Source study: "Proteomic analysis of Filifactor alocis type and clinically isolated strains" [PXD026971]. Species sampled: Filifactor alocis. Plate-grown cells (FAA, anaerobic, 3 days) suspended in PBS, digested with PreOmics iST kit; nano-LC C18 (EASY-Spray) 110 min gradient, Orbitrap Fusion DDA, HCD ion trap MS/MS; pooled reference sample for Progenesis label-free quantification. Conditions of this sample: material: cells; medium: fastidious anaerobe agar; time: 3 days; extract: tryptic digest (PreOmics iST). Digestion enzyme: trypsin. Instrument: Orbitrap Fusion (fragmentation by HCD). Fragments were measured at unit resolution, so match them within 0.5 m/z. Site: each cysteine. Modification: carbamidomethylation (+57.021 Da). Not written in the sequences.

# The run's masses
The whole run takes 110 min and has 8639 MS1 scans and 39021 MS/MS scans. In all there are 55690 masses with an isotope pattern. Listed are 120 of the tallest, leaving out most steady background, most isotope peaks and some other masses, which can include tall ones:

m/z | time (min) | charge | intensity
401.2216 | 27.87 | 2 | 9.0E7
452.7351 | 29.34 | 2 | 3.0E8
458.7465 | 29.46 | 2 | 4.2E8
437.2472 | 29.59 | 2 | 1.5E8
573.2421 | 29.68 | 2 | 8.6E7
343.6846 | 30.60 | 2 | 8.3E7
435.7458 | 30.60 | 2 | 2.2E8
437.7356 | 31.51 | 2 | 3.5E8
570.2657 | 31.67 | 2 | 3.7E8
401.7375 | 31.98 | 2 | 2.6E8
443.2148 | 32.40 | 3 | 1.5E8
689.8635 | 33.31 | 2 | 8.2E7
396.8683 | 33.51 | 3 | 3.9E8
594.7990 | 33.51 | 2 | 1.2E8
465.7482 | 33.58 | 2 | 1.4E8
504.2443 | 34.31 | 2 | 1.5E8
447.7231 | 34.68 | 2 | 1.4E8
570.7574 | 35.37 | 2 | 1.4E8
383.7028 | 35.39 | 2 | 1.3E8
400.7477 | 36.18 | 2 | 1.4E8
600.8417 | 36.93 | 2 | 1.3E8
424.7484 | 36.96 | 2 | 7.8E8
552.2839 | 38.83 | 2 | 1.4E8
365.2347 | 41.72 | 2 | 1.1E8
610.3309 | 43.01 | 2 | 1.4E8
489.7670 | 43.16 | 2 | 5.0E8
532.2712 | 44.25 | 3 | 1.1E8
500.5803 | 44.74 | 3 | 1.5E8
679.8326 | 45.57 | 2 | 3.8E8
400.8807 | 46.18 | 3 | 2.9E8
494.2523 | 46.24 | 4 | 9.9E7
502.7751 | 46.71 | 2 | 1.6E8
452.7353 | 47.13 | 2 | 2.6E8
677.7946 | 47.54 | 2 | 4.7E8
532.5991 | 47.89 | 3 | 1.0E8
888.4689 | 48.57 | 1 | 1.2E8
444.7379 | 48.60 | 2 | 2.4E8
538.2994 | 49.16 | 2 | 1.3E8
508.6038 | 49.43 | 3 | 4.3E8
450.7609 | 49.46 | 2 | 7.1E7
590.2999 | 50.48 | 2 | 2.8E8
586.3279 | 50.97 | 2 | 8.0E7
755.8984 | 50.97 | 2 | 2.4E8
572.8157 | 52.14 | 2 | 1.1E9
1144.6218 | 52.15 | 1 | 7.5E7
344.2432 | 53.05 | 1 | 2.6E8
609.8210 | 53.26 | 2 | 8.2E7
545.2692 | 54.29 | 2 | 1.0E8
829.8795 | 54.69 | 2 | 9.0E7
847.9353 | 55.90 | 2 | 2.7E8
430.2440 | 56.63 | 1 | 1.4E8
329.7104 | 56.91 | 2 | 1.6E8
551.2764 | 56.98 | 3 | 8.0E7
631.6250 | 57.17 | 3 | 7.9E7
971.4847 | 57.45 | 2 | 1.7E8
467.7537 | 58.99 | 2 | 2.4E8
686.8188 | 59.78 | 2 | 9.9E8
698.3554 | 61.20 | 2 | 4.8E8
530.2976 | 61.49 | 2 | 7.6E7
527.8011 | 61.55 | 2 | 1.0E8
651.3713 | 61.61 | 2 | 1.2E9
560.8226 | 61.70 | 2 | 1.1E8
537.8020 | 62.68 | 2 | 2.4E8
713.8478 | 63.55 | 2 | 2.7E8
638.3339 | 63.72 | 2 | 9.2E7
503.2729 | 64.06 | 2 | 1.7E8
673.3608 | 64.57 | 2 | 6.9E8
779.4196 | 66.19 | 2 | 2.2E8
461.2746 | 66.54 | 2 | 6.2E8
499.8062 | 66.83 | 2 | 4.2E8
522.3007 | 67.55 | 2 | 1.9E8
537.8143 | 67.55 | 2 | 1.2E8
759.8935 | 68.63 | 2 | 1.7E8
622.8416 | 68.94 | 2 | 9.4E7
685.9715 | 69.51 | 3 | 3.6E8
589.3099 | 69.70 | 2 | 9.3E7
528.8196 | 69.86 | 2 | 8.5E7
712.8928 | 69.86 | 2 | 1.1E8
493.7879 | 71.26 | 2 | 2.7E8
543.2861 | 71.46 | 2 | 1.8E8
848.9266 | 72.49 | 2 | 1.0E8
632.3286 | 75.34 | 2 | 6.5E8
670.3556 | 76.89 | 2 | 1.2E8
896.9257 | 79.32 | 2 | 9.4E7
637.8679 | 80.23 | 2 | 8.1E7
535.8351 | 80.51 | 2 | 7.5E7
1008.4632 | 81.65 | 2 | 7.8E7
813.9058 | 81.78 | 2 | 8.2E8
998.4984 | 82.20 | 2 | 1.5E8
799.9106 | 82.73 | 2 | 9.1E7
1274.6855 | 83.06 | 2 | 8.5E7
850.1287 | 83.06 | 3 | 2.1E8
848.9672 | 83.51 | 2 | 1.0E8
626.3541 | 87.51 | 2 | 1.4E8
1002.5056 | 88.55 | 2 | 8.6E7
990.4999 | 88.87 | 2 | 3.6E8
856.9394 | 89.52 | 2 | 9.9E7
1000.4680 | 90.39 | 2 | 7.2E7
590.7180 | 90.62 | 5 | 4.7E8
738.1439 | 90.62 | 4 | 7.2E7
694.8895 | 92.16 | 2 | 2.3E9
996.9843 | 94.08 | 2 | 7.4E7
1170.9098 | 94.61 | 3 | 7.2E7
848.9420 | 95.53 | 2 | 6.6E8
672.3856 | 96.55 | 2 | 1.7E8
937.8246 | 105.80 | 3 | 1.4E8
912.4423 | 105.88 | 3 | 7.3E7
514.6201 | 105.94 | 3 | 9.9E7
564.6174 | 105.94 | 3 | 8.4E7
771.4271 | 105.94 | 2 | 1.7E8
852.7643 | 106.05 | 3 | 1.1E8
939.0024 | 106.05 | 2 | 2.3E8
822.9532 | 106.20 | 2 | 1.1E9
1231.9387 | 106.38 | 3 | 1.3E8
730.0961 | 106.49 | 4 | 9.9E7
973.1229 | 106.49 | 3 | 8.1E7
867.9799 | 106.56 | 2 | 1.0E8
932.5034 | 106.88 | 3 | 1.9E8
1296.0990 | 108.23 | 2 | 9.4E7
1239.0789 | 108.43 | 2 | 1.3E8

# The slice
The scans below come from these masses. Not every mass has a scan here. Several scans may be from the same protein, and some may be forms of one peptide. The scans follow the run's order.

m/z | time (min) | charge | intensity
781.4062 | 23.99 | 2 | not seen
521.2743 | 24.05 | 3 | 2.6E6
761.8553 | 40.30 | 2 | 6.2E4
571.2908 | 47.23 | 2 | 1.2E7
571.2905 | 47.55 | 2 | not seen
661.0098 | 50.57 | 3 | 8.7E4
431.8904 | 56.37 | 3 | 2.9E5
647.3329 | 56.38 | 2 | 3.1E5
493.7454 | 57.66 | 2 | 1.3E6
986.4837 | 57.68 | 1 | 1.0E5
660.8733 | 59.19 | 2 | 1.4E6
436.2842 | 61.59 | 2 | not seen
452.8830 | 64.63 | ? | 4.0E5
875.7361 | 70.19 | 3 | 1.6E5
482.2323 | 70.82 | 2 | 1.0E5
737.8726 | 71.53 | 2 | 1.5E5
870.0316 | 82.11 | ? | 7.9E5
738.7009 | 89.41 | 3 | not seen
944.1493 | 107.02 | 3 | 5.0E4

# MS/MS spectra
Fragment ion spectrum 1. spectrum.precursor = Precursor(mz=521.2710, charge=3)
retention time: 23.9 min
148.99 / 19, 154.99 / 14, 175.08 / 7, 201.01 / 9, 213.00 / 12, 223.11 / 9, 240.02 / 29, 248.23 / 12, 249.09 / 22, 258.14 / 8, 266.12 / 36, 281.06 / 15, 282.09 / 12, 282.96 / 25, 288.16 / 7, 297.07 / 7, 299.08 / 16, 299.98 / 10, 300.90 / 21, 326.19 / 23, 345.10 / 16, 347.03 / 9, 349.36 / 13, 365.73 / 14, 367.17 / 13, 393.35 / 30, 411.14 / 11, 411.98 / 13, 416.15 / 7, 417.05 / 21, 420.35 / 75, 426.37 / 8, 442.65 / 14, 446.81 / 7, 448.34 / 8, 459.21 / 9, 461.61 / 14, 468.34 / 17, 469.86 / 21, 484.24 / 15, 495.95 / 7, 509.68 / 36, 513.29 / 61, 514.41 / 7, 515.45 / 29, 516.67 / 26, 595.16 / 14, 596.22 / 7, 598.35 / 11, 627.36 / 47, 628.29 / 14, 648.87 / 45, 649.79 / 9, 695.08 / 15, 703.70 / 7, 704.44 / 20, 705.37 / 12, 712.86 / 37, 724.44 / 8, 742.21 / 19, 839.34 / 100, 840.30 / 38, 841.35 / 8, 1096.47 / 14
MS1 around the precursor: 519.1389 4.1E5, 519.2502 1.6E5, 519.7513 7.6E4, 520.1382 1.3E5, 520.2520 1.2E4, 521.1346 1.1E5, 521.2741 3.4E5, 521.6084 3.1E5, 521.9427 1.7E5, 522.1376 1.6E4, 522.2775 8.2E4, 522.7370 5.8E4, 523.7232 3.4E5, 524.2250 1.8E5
Best candidate: HQTVEKPDNPQIR
Estimated probability: 90%
Also possible: n/a
Protein: Large ribosomal subunit protein uL30 (rpmD, D6GQ54)
Assigned peaks:
148.99 / 19 <?>, 154.99 / 14 <?>, 175.08 / 7 <y1>, 201.01 / 9 <?>, 213.00 / 12 <?>, 223.11 / 9 <?>, 240.02 / 29 <?>, 248.23 / 12 <?>, 249.09 / 22 <b2-NH3>, 258.14 / 8 <?>, 266.12 / 36 <b2>, 281.06 / 15 <?>, 282.09 / 12 <?>, 282.96 / 25 <?>, 288.16 / 7 <y2>, 297.07 / 7 <?>, 299.08 / 16 <?>, 299.98 / 10 <?>, 300.90 / 21 <?>, 326.19 / 23 <?>, 345.10 / 16 <?>, 347.03 / 9 <?>, 349.36 / 13 <?>, 365.73 / 14 <?>, 367.17 / 13 <b3>, 393.35 / 30 <?>, 411.14 / 11 <?>, 411.98 / 13 <?>, 416.15 / 7 <y3>, 417.05 / 21 <?>, 420.35 / 75 <y7^2>, 426.37 / 8 <?>, 442.65 / 14 <?>, 446.81 / 7 <?>, 448.34 / 8 <?>, 459.21 / 9 <b8-H2O^2>, 461.61 / 14 <?>, 468.34 / 17 <b8^2>, 469.86 / 21 <?>, 484.24 / 15 <y8^2>, 495.95 / 7 <?>, 509.68 / 36 <?>, 513.29 / 61 <y4>, 514.41 / 7 <y4 13C>, 515.45 / 29 <precursor-H2O^3>, 516.67 / 26 <?>, 595.16 / 14 <b5>, 596.22 / 7 <b5 13C>, 598.35 / 11 <y10^2>, 627.36 / 47 <y5>, 628.29 / 14 <y5 13C>, 648.87 / 45 <y11^2>, 649.79 / 9 <?>, 695.08 / 15 <?>, 703.70 / 7 <?>, 704.44 / 20 <?>, 705.37 / 12 <?>, 712.86 / 37 <y12^2>, 724.44 / 8 <?>, 742.21 / 19 <?>, 839.34 / 100 <y7>, 840.30 / 38 <y7 13C>, 841.35 / 8 <?>, 1096.47 / 14 <y9>

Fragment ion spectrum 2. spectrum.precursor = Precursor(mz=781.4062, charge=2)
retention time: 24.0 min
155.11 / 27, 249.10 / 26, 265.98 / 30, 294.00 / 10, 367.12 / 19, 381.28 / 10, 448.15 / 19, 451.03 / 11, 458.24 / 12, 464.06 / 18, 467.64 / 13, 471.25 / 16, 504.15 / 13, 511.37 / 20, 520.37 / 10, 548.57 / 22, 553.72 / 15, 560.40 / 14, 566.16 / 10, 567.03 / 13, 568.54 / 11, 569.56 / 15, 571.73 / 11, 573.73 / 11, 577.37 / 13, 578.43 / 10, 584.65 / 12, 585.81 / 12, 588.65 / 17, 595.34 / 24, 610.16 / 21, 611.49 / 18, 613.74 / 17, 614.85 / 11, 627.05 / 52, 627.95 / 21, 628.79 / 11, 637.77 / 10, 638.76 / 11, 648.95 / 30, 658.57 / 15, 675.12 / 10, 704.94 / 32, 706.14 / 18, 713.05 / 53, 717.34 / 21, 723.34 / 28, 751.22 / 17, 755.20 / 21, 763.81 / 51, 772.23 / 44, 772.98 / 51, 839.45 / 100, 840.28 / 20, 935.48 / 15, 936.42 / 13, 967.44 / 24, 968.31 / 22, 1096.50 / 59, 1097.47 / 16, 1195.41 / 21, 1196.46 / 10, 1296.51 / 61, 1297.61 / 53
Same neutral mass as scan 1, at another charge and at about the same time. Shared peaks include that scan's b2, b3, b5, y5, y7, y9, y11^2 and y12^2.
Best candidate: HQTVEKPDNPQIR
Estimated probability: 99%
Also possible: n/a
Protein: Large ribosomal subunit protein uL30 (rpmD, D6GQ54)
Assigned peaks:
155.11 / 27 <?>, 249.10 / 26 <b2-NH3>, 265.98 / 30 <b2>, 294.00 / 10 <?>, 367.12 / 19 <b3>, 381.28 / 10 <?>, 448.15 / 19 <b4-H2O>, 451.03 / 11 <?>, 458.24 / 12 <?>, 464.06 / 18 <?>, 467.64 / 13 <?>, 471.25 / 16 <?>, 504.15 / 13 <?>, 511.37 / 20 <?>, 520.37 / 10 <?>, 548.57 / 22 <?>, 553.72 / 15 <?>, 560.40 / 14 <?>, 566.16 / 10 <?>, 567.03 / 13 <?>, 568.54 / 11 <?>, 569.56 / 15 <?>, 571.73 / 11 <?>, 573.73 / 11 <?>, 577.37 / 13 <?>, 578.43 / 10 <?>, 584.65 / 12 <?>, 585.81 / 12 <?>, 588.65 / 17 <?>, 595.34 / 24 <b5>, 610.16 / 21 <y5-NH3>, 611.49 / 18 <?>, 613.74 / 17 <?>, 614.85 / 11 <?>, 627.05 / 52 <y5>, 627.95 / 21 <y5 13C>, 628.79 / 11 <?>, 637.77 / 10 <?>, 638.76 / 11 <?>, 648.95 / 30 <y11^2>, 658.57 / 15 <?>, 675.12 / 10 <?>, 704.94 / 32 <?>, 706.14 / 18 <?>, 713.05 / 53 <y12^2>, 717.34 / 21 <?>, 723.34 / 28 <b6>, 751.22 / 17 <?>, 755.20 / 21 <?>, 763.81 / 51 <?>, 772.23 / 44 <precursor-H2O^2>, 772.98 / 51 <?>, 839.45 / 100 <y7>, 840.28 / 20 <y7 13C>, 935.48 / 15 <b8>, 936.42 / 13 <?>, 967.44 / 24 <y8>, 968.31 / 22 <?>, 1096.50 / 59 <y9>, 1097.47 / 16 <y9 13C>, 1195.41 / 21 <y10>, 1196.46 / 10 <y10 13C>, 1296.51 / 61 <y11>, 1297.61 / 53 <y11 13C>

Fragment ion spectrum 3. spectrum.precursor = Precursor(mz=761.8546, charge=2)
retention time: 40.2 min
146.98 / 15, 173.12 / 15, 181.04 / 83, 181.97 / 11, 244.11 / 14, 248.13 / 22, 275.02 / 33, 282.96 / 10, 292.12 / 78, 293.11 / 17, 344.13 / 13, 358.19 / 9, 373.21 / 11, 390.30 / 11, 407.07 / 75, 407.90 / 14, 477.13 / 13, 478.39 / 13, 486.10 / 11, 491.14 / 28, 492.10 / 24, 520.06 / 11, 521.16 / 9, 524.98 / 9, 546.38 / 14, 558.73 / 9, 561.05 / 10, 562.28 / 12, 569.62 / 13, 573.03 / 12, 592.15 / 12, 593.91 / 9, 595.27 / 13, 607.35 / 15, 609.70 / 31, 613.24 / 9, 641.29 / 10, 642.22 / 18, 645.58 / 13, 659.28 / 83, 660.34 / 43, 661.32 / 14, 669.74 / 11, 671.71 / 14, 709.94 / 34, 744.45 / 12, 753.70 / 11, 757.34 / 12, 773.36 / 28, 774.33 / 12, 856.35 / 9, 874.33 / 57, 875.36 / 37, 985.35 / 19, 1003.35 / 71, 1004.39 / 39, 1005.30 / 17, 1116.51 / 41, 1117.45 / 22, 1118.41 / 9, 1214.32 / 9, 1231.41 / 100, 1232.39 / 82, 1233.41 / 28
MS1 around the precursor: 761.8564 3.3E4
Best candidate: YQDLETNPANETK
Estimated probability: 99%
Also possible: n/a
Protein: Acetyltransferase, GNAT family (HMPREF0389_00057, D6GR53)
Assigned peaks:
146.98 / 15 <y1>, 173.12 / 15 <?>, 181.04 / 83 <?>, 181.97 / 11 <?>, 244.11 / 14 <?>, 248.13 / 22 <y2>, 275.02 / 33 <b2-NH3>, 282.96 / 10 <?>, 292.12 / 78 <b2>, 293.11 / 17 <?>, 344.13 / 13 <?>, 358.19 / 9 <?>, 373.21 / 11 <?>, 390.30 / 11 <?>, 407.07 / 75 <b3>, 407.90 / 14 <b3 13C>, 477.13 / 13 <?>, 478.39 / 13 <?>, 486.10 / 11 <?>, 491.14 / 28 <y4>, 492.10 / 24 <?>, 520.06 / 11 <b4>, 521.16 / 9 <?>, 524.98 / 9 <?>, 546.38 / 14 <?>, 558.73 / 9 <y10^2>, 561.05 / 10 <?>, 562.28 / 12 <y5>, 569.62 / 13 <?>, 573.03 / 12 <?>, 592.15 / 12 <?>, 593.91 / 9 <?>, 595.27 / 13 <?>, 607.35 / 15 <?>, 609.70 / 31 <?>, 613.24 / 9 <?>, 641.29 / 10 <y6-H2O>, 642.22 / 18 <y6-NH3>, 645.58 / 13 <?>, 659.28 / 83 <y6>, 660.34 / 43 <y6 13C>, 661.32 / 14 <?>, 669.74 / 11 <?>, 671.71 / 14 <?>, 709.94 / 34 <?>, 744.45 / 12 <?>, 753.70 / 11 <?>, 757.34 / 12 <?>, 773.36 / 28 <y7>, 774.33 / 12 <y7 13C>, 856.35 / 9 <y8-H2O>, 874.33 / 57 <y8>, 875.36 / 37 <y8 13C>, 985.35 / 19 <y9-H2O>, 1003.35 / 71 <y9>, 1004.39 / 39 <y9 13C>, 1005.30 / 17 <?>, 1116.51 / 41 <y10>, 1117.45 / 22 <y10 13C>, 1118.41 / 9 <?>, 1214.32 / 9 <?>, 1231.41 / 100 <y11>, 1232.39 / 82 <y11 13C>, 1233.41 / 28 <?>

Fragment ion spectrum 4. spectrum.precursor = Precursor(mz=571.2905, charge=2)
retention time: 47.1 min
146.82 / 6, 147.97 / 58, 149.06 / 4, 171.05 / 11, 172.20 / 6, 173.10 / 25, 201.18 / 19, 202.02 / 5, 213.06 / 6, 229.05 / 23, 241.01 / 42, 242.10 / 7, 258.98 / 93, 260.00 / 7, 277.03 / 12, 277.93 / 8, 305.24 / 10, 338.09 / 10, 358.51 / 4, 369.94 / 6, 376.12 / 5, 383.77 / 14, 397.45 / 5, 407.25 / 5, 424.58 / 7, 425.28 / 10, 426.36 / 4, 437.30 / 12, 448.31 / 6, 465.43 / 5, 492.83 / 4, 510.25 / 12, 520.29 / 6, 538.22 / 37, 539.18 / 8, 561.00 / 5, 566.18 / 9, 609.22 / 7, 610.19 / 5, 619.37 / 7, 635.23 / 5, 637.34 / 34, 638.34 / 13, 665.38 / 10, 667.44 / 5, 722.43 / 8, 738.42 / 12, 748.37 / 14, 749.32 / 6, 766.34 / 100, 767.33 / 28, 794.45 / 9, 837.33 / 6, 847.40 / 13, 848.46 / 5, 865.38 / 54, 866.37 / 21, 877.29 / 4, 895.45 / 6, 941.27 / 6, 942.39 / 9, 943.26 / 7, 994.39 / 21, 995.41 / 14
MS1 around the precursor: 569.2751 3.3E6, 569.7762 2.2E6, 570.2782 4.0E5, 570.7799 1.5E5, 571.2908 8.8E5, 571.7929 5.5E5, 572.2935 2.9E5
Best candidate: TVSHLVEVEE
Estimated probability: 99%
Also possible: n/a
Protein: Large ribosomal subunit protein uL30 (rpmD, D6GQ54)
Assigned peaks:
146.82 / 6 <?>, 147.97 / 58 <y1>, 149.06 / 4 <?>, 171.05 / 11 <?>, 172.20 / 6 <?>, 173.10 / 25 <a2>, 201.18 / 19 <b2>, 202.02 / 5 <?>, 213.06 / 6 <?>, 229.05 / 23 <?>, 241.01 / 42 <?>, 242.10 / 7 <?>, 258.98 / 93 <?>, 260.00 / 7 <?>, 277.03 / 12 <y2>, 277.93 / 8 <?>, 305.24 / 10 <?>, 338.09 / 10 <?>, 358.51 / 4 <?>, 369.94 / 6 <?>, 376.12 / 5 <y3>, 383.77 / 14 <b7^2>, 397.45 / 5 <?>, 407.25 / 5 <b4-H2O>, 424.58 / 7 <?>, 425.28 / 10 <b4>, 426.36 / 4 <?>, 437.30 / 12 <?>, 448.31 / 6 <?>, 465.43 / 5 <?>, 492.83 / 4 <?>, 510.25 / 12 <a5>, 520.29 / 6 <b5-H2O>, 538.22 / 37 <b5>, 539.18 / 8 <b5 13C>, 561.00 / 5 <?>, 566.18 / 9 <?>, 609.22 / 7 <?>, 610.19 / 5 <?>, 619.37 / 7 <b6-H2O>, 635.23 / 5 <?>, 637.34 / 34 <b6>, 638.34 / 13 <b6 13C>, 665.38 / 10 <?>, 667.44 / 5 <?>, 722.43 / 8 <?>, 738.42 / 12 <?>, 748.37 / 14 <b7-H2O>, 749.32 / 6 <b7-H2O 13C>, 766.34 / 100 <b7>, 767.33 / 28 <b7 13C>, 794.45 / 9 <?>, 837.33 / 6 <?>, 847.40 / 13 <b8-H2O>, 848.46 / 5 <b8-H2O 13C>, 865.38 / 54 <b8>, 866.37 / 21 <b8 13C>, 877.29 / 4 <?>, 895.45 / 6 <?>, 941.27 / 6 <?>, 942.39 / 9 <?>, 943.26 / 7 <?>, 994.39 / 21 <b9>, 995.41 / 14 <b9 13C>

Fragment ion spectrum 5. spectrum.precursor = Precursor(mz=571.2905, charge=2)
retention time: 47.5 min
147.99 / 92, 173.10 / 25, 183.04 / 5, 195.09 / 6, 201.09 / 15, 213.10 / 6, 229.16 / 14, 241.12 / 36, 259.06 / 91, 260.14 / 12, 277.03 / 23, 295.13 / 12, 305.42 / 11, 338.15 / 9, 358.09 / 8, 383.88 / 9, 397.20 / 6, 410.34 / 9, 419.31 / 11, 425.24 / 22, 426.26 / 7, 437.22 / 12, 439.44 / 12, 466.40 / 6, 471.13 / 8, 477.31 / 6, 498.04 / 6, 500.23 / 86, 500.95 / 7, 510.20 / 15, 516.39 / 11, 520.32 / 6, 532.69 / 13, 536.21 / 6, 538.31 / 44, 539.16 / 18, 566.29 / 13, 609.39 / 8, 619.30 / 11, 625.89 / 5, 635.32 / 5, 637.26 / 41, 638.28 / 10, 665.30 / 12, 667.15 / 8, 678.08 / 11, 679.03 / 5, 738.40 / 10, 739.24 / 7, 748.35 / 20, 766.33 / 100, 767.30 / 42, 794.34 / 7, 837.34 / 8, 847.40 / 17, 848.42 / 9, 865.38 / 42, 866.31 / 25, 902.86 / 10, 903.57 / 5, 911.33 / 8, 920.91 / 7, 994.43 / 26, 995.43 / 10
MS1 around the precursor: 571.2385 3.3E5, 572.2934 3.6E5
The same precursor as scan 4 and at about the same time. Shared peaks include that scan's b5, b6, b7, b7^2, b8, b9, y1 and y2.
Best candidate: TVSHLVEVEE
Estimated probability: 99%
Also possible: n/a
Protein: Large ribosomal subunit protein uL30 (rpmD, D6GQ54)
Assigned peaks:
147.99 / 92 <y1>, 173.10 / 25 <a2>, 183.04 / 5 <b2-H2O>, 195.09 / 6 <?>, 201.09 / 15 <b2>, 213.10 / 6 <?>, 229.16 / 14 <?>, 241.12 / 36 <?>, 259.06 / 91 <y2-H2O>, 260.14 / 12 <?>, 277.03 / 23 <y2>, 295.13 / 12 <?>, 305.42 / 11 <?>, 338.15 / 9 <?>, 358.09 / 8 <y3-H2O>, 383.88 / 9 <b7^2>, 397.20 / 6 <a4>, 410.34 / 9 <?>, 419.31 / 11 <?>, 425.24 / 22 <b4>, 426.26 / 7 <b4 13C>, 437.22 / 12 <?>, 439.44 / 12 <?>, 466.40 / 6 <?>, 471.13 / 8 <y8^2>, 477.31 / 6 <?>, 498.04 / 6 <?>, 500.23 / 86 <?>, 500.95 / 7 <?>, 510.20 / 15 <a5>, 516.39 / 11 <?>, 520.32 / 6 <b5-H2O>, 532.69 / 13 <?>, 536.21 / 6 <?>, 538.31 / 44 <b5>, 539.16 / 18 <b5 13C>, 566.29 / 13 <?>, 609.39 / 8 <a6>, 619.30 / 11 <b6-H2O>, 625.89 / 5 <?>, 635.32 / 5 <?>, 637.26 / 41 <b6>, 638.28 / 10 <b6 13C>, 665.30 / 12 <?>, 667.15 / 8 <?>, 678.08 / 11 <?>, 679.03 / 5 <?>, 738.40 / 10 <a7>, 739.24 / 7 <?>, 748.35 / 20 <b7-H2O>, 766.33 / 100 <b7>, 767.30 / 42 <b7 13C>, 794.34 / 7 <?>, 837.34 / 8 <?>, 847.40 / 17 <b8-H2O>, 848.42 / 9 <b8-H2O 13C>, 865.38 / 42 <b8>, 866.31 / 25 <b8 13C>, 902.86 / 10 <?>, 903.57 / 5 <?>, 911.33 / 8 <?>, 920.91 / 7 <?>, 994.43 / 26 <b9>, 995.43 / 10 <b9 13C>

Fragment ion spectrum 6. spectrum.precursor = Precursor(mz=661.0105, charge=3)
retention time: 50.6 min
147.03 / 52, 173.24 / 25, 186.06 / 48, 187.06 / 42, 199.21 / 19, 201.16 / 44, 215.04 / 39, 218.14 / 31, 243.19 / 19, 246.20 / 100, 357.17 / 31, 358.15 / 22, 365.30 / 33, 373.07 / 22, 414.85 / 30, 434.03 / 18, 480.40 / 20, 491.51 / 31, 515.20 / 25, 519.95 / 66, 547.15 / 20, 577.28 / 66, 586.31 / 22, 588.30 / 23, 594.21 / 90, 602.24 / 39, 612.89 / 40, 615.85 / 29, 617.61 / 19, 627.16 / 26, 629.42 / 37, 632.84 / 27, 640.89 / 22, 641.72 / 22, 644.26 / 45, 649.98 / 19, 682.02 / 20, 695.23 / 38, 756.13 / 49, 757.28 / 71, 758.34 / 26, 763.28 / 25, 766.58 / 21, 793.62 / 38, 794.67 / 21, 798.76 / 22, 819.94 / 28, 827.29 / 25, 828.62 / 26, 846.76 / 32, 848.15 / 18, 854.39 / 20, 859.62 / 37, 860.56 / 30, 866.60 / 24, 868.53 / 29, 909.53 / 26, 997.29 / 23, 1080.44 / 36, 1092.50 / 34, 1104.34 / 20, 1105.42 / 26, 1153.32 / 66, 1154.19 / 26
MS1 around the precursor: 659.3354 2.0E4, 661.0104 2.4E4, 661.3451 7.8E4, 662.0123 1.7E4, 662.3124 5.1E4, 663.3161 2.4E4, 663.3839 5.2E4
Best candidate: unknown

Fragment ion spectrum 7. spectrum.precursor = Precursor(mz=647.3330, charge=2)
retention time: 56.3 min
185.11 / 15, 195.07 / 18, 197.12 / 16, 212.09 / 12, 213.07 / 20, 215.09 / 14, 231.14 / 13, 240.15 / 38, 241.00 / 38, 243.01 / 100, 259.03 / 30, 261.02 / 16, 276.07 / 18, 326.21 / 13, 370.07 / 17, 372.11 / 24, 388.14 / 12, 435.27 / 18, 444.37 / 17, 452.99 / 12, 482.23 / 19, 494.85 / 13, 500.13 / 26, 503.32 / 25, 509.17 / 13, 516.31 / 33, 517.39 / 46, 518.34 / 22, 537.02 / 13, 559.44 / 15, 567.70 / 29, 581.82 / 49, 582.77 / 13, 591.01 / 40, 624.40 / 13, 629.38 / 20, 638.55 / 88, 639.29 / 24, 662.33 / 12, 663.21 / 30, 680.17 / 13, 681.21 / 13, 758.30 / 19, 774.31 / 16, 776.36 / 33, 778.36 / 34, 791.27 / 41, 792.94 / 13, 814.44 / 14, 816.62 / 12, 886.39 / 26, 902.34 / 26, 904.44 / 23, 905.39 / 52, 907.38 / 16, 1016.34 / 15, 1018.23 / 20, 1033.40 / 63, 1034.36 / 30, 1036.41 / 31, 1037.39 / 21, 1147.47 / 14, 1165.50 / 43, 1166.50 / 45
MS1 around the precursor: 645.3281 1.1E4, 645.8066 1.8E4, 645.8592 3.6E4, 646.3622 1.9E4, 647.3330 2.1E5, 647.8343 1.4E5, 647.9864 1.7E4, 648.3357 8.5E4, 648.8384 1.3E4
Best candidate: KEEEFKLEEI
Estimated probability: 99%
Also possible: n/a
Protein: Uncharacterized protein (HMPREF0389_00892, D6GQB7)
Assigned peaks:
185.11 / 15 <?>, 195.07 / 18 <?>, 197.12 / 16 <?>, 212.09 / 12 <?>, 213.07 / 20 <?>, 215.09 / 14 <?>, 231.14 / 13 <?>, 240.15 / 38 <b2-H2O>, 241.00 / 38 <b2-NH3>, 243.01 / 100 <?>, 259.03 / 30 <?>, 261.02 / 16 <y2>, 276.07 / 18 <?>, 326.21 / 13 <?>, 370.07 / 17 <b3-NH3>, 372.11 / 24 <y3-H2O>, 388.14 / 12 <?>, 435.27 / 18 <?>, 444.37 / 17 <?>, 452.99 / 12 <?>, 482.23 / 19 <?>, 494.85 / 13 <?>, 500.13 / 26 <?>, 503.32 / 25 <y4>, 509.17 / 13 <?>, 516.31 / 33 <b4>, 517.39 / 46 <b8^2>, 518.34 / 22 <?>, 537.02 / 13 <?>, 559.44 / 15 <?>, 567.70 / 29 <?>, 581.82 / 49 <b9^2>, 582.77 / 13 <?>, 591.01 / 40 <?>, 624.40 / 13 <?>, 629.38 / 20 <?>, 638.55 / 88 <precursor-H2O^2>, 639.29 / 24 <?>, 662.33 / 12 <?>, 663.21 / 30 <b5>, 680.17 / 13 <?>, 681.21 / 13 <?>, 758.30 / 19 <?>, 774.31 / 16 <b6-NH3>, 776.36 / 33 <?>, 778.36 / 34 <y6>, 791.27 / 41 <b6>, 792.94 / 13 <?>, 814.44 / 14 <?>, 816.62 / 12 <?>, 886.39 / 26 <b7-H2O>, 902.34 / 26 <?>, 904.44 / 23 <b7>, 905.39 / 52 <?>, 907.38 / 16 <y7>, 1016.34 / 15 <b8-NH3>, 1018.23 / 20 <?>, 1033.40 / 63 <b8>, 1034.36 / 30 <b8 13C>, 1036.41 / 31 <y8>, 1037.39 / 21 <y8 13C>, 1147.47 / 14 <y9-H2O>, 1165.50 / 43 <y9>, 1166.50 / 45 <?>

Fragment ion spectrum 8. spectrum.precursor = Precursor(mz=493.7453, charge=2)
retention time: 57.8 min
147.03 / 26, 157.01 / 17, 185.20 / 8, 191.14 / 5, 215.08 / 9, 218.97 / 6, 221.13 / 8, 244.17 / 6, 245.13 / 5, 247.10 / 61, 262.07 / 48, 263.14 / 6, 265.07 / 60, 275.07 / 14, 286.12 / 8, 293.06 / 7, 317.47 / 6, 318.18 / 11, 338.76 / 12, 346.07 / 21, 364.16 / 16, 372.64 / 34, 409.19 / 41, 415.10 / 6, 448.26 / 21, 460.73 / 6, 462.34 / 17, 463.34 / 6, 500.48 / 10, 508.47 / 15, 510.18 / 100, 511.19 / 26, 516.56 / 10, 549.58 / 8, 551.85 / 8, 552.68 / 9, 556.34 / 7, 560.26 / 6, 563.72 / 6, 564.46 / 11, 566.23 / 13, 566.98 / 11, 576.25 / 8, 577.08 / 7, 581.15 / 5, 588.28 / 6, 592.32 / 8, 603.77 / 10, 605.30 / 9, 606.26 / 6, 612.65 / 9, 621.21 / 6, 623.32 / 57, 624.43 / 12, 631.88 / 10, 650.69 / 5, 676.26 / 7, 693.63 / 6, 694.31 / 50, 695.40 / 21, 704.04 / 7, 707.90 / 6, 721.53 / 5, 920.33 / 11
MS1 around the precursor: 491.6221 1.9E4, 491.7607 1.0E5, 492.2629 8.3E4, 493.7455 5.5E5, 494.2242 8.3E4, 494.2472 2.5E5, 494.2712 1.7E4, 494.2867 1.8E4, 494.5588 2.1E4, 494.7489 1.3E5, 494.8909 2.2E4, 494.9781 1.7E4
Best candidate: EYALTFDK
Estimated probability: 99%
Also possible: n/a
Protein: Uncharacterized protein (HMPREF0389_00892, D6GQB7)
Assigned peaks:
147.03 / 26 <y1>, 157.01 / 17 <?>, 185.20 / 8 <?>, 191.14 / 5 <?>, 215.08 / 9 <?>, 218.97 / 6 <?>, 221.13 / 8 <?>, 244.17 / 6 <?>, 245.13 / 5 <?>, 247.10 / 61 <?>, 262.07 / 48 <y2>, 263.14 / 6 <?>, 265.07 / 60 <a2>, 275.07 / 14 <b2-H2O>, 286.12 / 8 <?>, 293.06 / 7 <b2>, 317.47 / 6 <?>, 318.18 / 11 <?>, 338.76 / 12 <y6-H2O^2>, 346.07 / 21 <b3-H2O>, 364.16 / 16 <b3>, 372.64 / 34 <?>, 409.19 / 41 <y3>, 415.10 / 6 <?>, 448.26 / 21 <?>, 460.73 / 6 <?>, 462.34 / 17 <?>, 463.34 / 6 <?>, 500.48 / 10 <?>, 508.47 / 15 <?>, 510.18 / 100 <y4>, 511.19 / 26 <y4 13C>, 516.56 / 10 <?>, 549.58 / 8 <?>, 551.85 / 8 <?>, 552.68 / 9 <?>, 556.34 / 7 <?>, 560.26 / 6 <b5-H2O>, 563.72 / 6 <?>, 564.46 / 11 <?>, 566.23 / 13 <?>, 566.98 / 11 <?>, 576.25 / 8 <?>, 577.08 / 7 <?>, 581.15 / 5 <?>, 588.28 / 6 <?>, 592.32 / 8 <?>, 603.77 / 10 <?>, 605.30 / 9 <y5-H2O>, 606.26 / 6 <?>, 612.65 / 9 <?>, 621.21 / 6 <?>, 623.32 / 57 <y5>, 624.43 / 12 <y5 13C>, 631.88 / 10 <?>, 650.69 / 5 <?>, 676.26 / 7 <y6-H2O>, 693.63 / 6 <?>, 694.31 / 50 <y6>, 695.40 / 21 <y6 13C>, 704.04 / 7 <?>, 707.90 / 6 <?>, 721.53 / 5 <?>, 920.33 / 11 <?>

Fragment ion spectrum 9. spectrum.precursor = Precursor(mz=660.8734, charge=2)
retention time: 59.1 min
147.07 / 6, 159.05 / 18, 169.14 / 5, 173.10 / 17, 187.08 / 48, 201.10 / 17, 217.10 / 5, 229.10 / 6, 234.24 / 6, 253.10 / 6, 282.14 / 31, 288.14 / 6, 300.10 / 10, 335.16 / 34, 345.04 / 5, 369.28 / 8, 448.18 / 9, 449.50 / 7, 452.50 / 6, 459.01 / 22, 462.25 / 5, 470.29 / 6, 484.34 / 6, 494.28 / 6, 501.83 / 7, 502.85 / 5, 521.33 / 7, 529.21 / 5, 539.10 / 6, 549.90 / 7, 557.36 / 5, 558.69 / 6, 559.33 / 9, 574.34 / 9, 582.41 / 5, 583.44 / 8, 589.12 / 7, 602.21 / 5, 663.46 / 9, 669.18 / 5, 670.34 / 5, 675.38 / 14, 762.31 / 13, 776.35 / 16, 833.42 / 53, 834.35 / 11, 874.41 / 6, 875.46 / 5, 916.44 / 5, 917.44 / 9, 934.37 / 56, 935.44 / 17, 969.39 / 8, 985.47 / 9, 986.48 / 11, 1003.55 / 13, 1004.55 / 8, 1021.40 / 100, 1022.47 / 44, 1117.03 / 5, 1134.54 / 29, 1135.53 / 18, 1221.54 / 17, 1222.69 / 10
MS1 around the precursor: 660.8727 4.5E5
Best candidate: VSLSTGTNLITSK
Estimated probability: 99%
Also possible: n/a
Protein: Uncharacterized protein (HMPREF0389_00892, D6GQB7)
Assigned peaks:
147.07 / 6 <y1>, 159.05 / 18 <a2>, 169.14 / 5 <b2-H2O>, 173.10 / 17 <?>, 187.08 / 48 <b2>, 201.10 / 17 <?>, 217.10 / 5 <y2-NH3>, 229.10 / 6 <?>, 234.24 / 6 <?>, 253.10 / 6 <?>, 282.14 / 31 <b3-H2O>, 288.14 / 6 <?>, 300.10 / 10 <b3>, 335.16 / 34 <y3>, 345.04 / 5 <?>, 369.28 / 8 <?>, 448.18 / 9 <y4>, 449.50 / 7 <?>, 452.50 / 6 <?>, 459.01 / 22 <?>, 462.25 / 5 <?>, 470.29 / 6 <b5-H2O>, 484.34 / 6 <?>, 494.28 / 6 <?>, 501.83 / 7 <?>, 502.85 / 5 <?>, 521.33 / 7 <?>, 529.21 / 5 <?>, 539.10 / 6 <?>, 549.90 / 7 <?>, 557.36 / 5 <?>, 558.69 / 6 <y11-H2O^2>, 559.33 / 9 <?>, 574.34 / 9 <?>, 582.41 / 5 <?>, 583.44 / 8 <?>, 589.12 / 7 <?>, 602.21 / 5 <y12-H2O^2>, 663.46 / 9 <?>, 669.18 / 5 <?>, 670.34 / 5 <?>, 675.38 / 14 <y6>, 762.31 / 13 <?>, 776.35 / 16 <y7>, 833.42 / 53 <y8>, 834.35 / 11 <y8 13C>, 874.41 / 6 <?>, 875.46 / 5 <?>, 916.44 / 5 <y9-H2O>, 917.44 / 9 <y9-NH3>, 934.37 / 56 <y9>, 935.44 / 17 <y9 13C>, 969.39 / 8 <b10-NH3>, 985.47 / 9 <?>, 986.48 / 11 <b10>, 1003.55 / 13 <y10-H2O>, 1004.55 / 8 <y10-H2O 13C>, 1021.40 / 100 <y10>, 1022.47 / 44 <y10 13C>, 1117.03 / 5 <?>, 1134.54 / 29 <y11>, 1135.53 / 18 <y11 13C>, 1221.54 / 17 <y12>, 1222.69 / 10 <y12 13C>

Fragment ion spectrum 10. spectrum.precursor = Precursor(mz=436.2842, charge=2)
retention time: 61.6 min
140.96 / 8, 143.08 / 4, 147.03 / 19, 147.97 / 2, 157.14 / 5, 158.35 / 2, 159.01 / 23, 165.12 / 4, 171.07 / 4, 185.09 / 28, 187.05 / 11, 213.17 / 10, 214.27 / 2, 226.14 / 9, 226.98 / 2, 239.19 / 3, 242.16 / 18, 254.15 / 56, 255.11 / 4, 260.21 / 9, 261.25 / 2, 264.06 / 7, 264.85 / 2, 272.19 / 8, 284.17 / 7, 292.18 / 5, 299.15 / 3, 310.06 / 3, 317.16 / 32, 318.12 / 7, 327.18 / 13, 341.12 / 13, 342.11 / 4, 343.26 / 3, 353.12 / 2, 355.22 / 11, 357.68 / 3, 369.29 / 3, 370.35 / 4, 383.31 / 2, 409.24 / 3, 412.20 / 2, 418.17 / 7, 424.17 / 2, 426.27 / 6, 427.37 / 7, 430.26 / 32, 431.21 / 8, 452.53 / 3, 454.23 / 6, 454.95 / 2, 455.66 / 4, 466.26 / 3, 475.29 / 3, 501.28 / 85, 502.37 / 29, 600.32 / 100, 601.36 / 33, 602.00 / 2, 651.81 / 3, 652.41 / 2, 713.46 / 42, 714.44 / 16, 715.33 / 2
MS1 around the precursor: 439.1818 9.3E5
Best candidate: GTLVALGLK
Estimated probability: 99%
Also possible: n/a
Protein: Large ribosomal subunit protein uL30 (rpmD, D6GQ54)
Assigned peaks:
140.96 / 8 <b2-H2O>, 143.08 / 4 <?>, 147.03 / 19 <y1>, 147.97 / 2 <?>, 157.14 / 5 <?>, 158.35 / 2 <?>, 159.01 / 23 <b2>, 165.12 / 4 <?>, 171.07 / 4 <?>, 185.09 / 28 <?>, 187.05 / 11 <?>, 213.17 / 10 <?>, 214.27 / 2 <?>, 226.14 / 9 <?>, 226.98 / 2 <?>, 239.19 / 3 <?>, 242.16 / 18 <y2-H2O>, 254.15 / 56 <b3-H2O>, 255.11 / 4 <?>, 260.21 / 9 <y2>, 261.25 / 2 <?>, 264.06 / 7 <?>, 264.85 / 2 <?>, 272.19 / 8 <b3>, 284.17 / 7 <?>, 292.18 / 5 <?>, 299.15 / 3 <y3-H2O>, 310.06 / 3 <?>, 317.16 / 32 <y3>, 318.12 / 7 <?>, 327.18 / 13 <?>, 341.12 / 13 <?>, 342.11 / 4 <?>, 343.26 / 3 <?>, 353.12 / 2 <b4-H2O>, 355.22 / 11 <?>, 357.68 / 3 <?>, 369.29 / 3 <?>, 370.35 / 4 <?>, 383.31 / 2 <?>, 409.24 / 3 <?>, 412.20 / 2 <?>, 418.17 / 7 <?>, 424.17 / 2 <b5-H2O>, 426.27 / 6 <?>, 427.37 / 7 <?>, 430.26 / 32 <y4>, 431.21 / 8 <y4 13C>, 452.53 / 3 <?>, 454.23 / 6 <?>, 454.95 / 2 <?>, 455.66 / 4 <?>, 466.26 / 3 <?>, 475.29 / 3 <?>, 501.28 / 85 <y5>, 502.37 / 29 <y5 13C>, 600.32 / 100 <y6>, 601.36 / 33 <y6 13C>, 602.00 / 2 <?>, 651.81 / 3 <?>, 652.41 / 2 <?>, 713.46 / 42 <y7>, 714.44 / 16 <y7 13C>, 715.33 / 2 <?>

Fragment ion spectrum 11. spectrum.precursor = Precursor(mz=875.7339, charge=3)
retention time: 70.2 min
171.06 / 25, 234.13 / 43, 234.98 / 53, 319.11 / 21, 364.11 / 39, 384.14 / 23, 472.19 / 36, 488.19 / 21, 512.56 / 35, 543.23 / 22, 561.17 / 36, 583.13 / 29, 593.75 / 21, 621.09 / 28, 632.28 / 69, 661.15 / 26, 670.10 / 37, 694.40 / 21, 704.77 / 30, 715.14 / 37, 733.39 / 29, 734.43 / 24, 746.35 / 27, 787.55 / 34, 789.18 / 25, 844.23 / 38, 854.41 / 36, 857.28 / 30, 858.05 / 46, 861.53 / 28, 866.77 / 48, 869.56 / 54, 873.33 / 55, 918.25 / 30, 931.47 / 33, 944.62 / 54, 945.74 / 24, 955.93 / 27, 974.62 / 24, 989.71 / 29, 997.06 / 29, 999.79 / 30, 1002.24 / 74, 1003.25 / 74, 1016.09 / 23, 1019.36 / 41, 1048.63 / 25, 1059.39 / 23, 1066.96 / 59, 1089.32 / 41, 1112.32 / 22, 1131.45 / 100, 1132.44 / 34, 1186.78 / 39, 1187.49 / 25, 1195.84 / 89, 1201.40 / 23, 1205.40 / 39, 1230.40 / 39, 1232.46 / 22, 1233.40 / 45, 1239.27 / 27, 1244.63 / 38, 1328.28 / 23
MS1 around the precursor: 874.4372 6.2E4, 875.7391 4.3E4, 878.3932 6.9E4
Best candidate: not identified

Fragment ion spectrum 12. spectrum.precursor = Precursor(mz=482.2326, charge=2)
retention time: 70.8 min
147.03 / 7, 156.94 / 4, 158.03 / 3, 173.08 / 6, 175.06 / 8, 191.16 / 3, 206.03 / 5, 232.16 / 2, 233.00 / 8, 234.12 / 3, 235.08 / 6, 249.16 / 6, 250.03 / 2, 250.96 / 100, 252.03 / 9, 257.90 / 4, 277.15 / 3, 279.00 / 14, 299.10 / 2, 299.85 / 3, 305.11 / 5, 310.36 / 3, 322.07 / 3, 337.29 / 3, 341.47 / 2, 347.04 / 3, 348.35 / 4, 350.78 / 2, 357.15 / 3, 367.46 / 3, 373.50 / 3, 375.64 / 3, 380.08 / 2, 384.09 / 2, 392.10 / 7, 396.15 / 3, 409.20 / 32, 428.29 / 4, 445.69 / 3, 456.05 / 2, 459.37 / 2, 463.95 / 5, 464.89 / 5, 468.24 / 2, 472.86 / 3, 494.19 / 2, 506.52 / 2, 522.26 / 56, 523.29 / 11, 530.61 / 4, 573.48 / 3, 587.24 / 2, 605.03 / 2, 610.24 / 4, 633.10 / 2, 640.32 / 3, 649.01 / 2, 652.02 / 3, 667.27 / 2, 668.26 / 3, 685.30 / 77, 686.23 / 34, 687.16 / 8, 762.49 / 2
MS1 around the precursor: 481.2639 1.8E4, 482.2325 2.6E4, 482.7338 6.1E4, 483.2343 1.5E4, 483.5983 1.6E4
Best candidate: DYYLSFR
Estimated probability: 85%
Also possible: n/a
Protein: Pyruvate phosphate dikinase, PEP/pyruvate binding domain protein (HMPREF0389_00002, D6GQZ9)
Assigned peaks:
147.03 / 7 <?>, 156.94 / 4 <?>, 158.03 / 3 <?>, 173.08 / 6 <?>, 175.06 / 8 <y1>, 191.16 / 3 <?>, 206.03 / 5 <?>, 232.16 / 2 <?>, 233.00 / 8 <?>, 234.12 / 3 <?>, 235.08 / 6 <?>, 249.16 / 6 <?>, 250.03 / 2 <?>, 250.96 / 100 <a2>, 252.03 / 9 <?>, 257.90 / 4 <?>, 277.15 / 3 <?>, 279.00 / 14 <b2>, 299.10 / 2 <?>, 299.85 / 3 <?>, 305.11 / 5 <y2-NH3>, 310.36 / 3 <?>, 322.07 / 3 <y2>, 337.29 / 3 <?>, 341.47 / 2 <?>, 347.04 / 3 <?>, 348.35 / 4 <?>, 350.78 / 2 <?>, 357.15 / 3 <?>, 367.46 / 3 <?>, 373.50 / 3 <?>, 375.64 / 3 <?>, 380.08 / 2 <?>, 384.09 / 2 <?>, 392.10 / 7 <y3-NH3>, 396.15 / 3 <?>, 409.20 / 32 <y3>, 428.29 / 4 <?>, 445.69 / 3 <?>, 456.05 / 2 <?>, 459.37 / 2 <?>, 463.95 / 5 <?>, 464.89 / 5 <?>, 468.24 / 2 <?>, 472.86 / 3 <?>, 494.19 / 2 <?>, 506.52 / 2 <?>, 522.26 / 56 <y4>, 523.29 / 11 <y4 13C>, 530.61 / 4 <?>, 573.48 / 3 <?>, 587.24 / 2 <?>, 605.03 / 2 <?>, 610.24 / 4 <?>, 633.10 / 2 <?>, 640.32 / 3 <?>, 649.01 / 2 <?>, 652.02 / 3 <?>, 667.27 / 2 <y5-H2O>, 668.26 / 3 <y5-NH3>, 685.30 / 77 <y5>, 686.23 / 34 <y5 13C>, 687.16 / 8 <?>, 762.49 / 2 <?>

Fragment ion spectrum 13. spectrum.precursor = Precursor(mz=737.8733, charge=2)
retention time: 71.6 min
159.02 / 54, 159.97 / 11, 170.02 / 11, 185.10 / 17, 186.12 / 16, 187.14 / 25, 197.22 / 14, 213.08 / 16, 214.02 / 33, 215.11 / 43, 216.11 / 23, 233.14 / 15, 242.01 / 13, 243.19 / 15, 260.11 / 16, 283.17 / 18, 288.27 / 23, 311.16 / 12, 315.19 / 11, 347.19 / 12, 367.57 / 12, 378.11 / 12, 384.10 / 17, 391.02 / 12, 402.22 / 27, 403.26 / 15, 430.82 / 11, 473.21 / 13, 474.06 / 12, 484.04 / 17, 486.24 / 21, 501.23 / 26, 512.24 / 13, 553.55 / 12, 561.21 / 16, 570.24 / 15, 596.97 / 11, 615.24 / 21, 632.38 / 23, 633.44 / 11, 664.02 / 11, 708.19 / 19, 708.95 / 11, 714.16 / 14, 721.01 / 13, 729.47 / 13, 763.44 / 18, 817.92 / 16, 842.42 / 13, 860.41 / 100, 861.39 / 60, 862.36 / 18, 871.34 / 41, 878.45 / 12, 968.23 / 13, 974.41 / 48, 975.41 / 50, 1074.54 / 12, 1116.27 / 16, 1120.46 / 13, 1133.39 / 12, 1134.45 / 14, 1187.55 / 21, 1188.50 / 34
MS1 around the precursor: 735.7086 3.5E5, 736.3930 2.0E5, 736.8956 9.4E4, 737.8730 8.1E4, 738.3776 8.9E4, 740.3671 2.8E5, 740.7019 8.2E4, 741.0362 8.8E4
Best candidate: WTNVNPMGTLDVK
Estimated probability: 99%
Also possible: n/a
Protein: Uncharacterized protein (HMPREF0389_00141, D6GRD6)
Assigned peaks:
159.02 / 54 <?>, 159.97 / 11 <?>, 170.02 / 11 <?>, 185.10 / 17 <?>, 186.12 / 16 <?>, 187.14 / 25 <?>, 197.22 / 14 <?>, 213.08 / 16 <?>, 214.02 / 33 <?>, 215.11 / 43 <?>, 216.11 / 23 <?>, 233.14 / 15 <?>, 242.01 / 13 <?>, 243.19 / 15 <?>, 260.11 / 16 <a2>, 283.17 / 18 <?>, 288.27 / 23 <b2>, 311.16 / 12 <?>, 315.19 / 11 <?>, 347.19 / 12 <?>, 367.57 / 12 <?>, 378.11 / 12 <?>, 384.10 / 17 <b3-H2O>, 391.02 / 12 <?>, 402.22 / 27 <b3>, 403.26 / 15 <?>, 430.82 / 11 <y8^2>, 473.21 / 13 <a4>, 474.06 / 12 <?>, 484.04 / 17 <?>, 486.24 / 21 <?>, 501.23 / 26 <b4>, 512.24 / 13 <?>, 553.55 / 12 <?>, 561.21 / 16 <?>, 570.24 / 15 <?>, 596.97 / 11 <?>, 615.24 / 21 <b5>, 632.38 / 23 <y6>, 633.44 / 11 <y6 13C>, 664.02 / 11 <?>, 708.19 / 19 <?>, 708.95 / 11 <?>, 714.16 / 14 <?>, 721.01 / 13 <?>, 729.47 / 13 <?>, 763.44 / 18 <y7>, 817.92 / 16 <?>, 842.42 / 13 <y8-H2O>, 860.41 / 100 <y8>, 861.39 / 60 <y8 13C>, 862.36 / 18 <?>, 871.34 / 41 <?>, 878.45 / 12 <?>, 968.23 / 13 <?>, 974.41 / 48 <y9>, 975.41 / 50 <?>, 1074.54 / 12 <?>, 1116.27 / 16 <?>, 1120.46 / 13 <?>, 1133.39 / 12 <?>, 1134.45 / 14 <?>, 1187.55 / 21 <y11>, 1188.50 / 34 <?>

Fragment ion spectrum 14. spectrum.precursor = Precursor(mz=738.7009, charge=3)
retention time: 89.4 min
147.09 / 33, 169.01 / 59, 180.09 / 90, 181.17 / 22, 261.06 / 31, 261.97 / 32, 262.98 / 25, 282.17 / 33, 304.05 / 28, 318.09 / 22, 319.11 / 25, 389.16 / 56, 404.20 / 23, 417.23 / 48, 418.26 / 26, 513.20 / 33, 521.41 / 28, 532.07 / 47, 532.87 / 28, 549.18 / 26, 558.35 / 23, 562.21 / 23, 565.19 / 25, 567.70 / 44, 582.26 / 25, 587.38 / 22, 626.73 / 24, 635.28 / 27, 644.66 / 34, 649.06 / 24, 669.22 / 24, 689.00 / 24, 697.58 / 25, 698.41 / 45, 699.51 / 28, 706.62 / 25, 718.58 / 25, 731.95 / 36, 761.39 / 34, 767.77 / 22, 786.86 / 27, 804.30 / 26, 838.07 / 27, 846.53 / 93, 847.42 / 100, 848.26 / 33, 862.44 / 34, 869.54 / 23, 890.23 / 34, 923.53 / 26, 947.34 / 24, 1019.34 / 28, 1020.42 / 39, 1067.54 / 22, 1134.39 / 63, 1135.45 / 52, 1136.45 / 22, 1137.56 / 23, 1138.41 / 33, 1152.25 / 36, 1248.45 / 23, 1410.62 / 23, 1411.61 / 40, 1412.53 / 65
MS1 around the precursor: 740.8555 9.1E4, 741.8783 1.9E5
Best candidate: unknown

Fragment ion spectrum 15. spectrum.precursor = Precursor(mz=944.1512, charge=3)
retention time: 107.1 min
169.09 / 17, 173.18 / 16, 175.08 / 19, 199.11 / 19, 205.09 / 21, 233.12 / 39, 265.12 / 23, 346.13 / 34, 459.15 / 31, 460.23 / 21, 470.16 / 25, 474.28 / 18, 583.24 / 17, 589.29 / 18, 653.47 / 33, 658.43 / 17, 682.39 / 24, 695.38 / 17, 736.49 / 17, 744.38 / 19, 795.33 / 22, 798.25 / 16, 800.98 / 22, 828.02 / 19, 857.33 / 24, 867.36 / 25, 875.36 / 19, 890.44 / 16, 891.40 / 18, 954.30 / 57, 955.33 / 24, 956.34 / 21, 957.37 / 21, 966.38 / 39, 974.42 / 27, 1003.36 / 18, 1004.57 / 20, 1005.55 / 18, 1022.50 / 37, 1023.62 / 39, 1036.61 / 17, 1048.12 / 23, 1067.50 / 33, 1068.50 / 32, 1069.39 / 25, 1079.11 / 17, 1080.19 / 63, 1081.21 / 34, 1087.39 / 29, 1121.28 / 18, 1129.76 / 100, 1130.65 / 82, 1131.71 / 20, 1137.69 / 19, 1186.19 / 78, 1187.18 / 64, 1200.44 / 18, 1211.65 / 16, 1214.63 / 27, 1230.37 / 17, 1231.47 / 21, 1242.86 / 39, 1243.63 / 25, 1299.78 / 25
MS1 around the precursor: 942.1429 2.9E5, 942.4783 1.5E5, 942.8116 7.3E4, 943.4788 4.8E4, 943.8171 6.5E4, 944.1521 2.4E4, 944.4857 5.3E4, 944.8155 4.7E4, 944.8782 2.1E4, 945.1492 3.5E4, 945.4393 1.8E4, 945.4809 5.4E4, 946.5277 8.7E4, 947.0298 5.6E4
Best candidate: unknown

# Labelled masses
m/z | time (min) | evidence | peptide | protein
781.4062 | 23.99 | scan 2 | HQTVEKPDNPQIR | rpmD
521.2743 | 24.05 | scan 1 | HQTVEKPDNPQIR | rpmD
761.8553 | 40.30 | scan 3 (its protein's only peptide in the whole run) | YQDLETNPANETK | Acetyltransferase, GNAT family (D6GR53) (rests on one peptide)
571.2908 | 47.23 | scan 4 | TVSHLVEVEE | rpmD
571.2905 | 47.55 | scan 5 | TVSHLVEVEE | rpmD
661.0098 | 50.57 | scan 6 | unknown | -
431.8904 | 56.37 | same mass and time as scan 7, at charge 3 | KEEEFKLEEI | Uncharacterized protein (D6GQB7)
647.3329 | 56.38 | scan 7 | KEEEFKLEEI | Uncharacterized protein (D6GQB7)
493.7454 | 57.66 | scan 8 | EYALTFDK | Uncharacterized protein (D6GQB7)
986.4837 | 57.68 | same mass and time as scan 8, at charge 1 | EYALTFDK | Uncharacterized protein (D6GQB7)
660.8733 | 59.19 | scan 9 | VSLSTGTNLITSK | Uncharacterized protein (D6GQB7)
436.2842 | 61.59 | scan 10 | GTLVALGLK | rpmD
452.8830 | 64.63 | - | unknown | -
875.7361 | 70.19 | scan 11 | unknown | -
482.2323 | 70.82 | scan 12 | DYYLSFR | Pyruvate phosphate dikinase, PEP/pyruvate binding domain protein (D6GQZ9)
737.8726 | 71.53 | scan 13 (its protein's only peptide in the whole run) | WTNVNPMGTLDVK | Uncharacterized protein (D6GRD6) (rests on one peptide)
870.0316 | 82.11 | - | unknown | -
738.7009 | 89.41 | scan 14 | unknown | -
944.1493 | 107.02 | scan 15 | unknown | -

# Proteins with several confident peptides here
- Scans 1, 2, 4, 5 and 10: 3 peptides of Large ribosomal subunit protein uL30 (rpmD, D6GQ54). These scans cover residues 19-27, 30-42 and 47-56 of its 56 residues.
- Scans 7, 8 and 9: 3 peptides of Uncharacterized protein (HMPREF0389_00892, D6GQB7). These scans cover residues 53-65 and 130-147 of its 147 residues.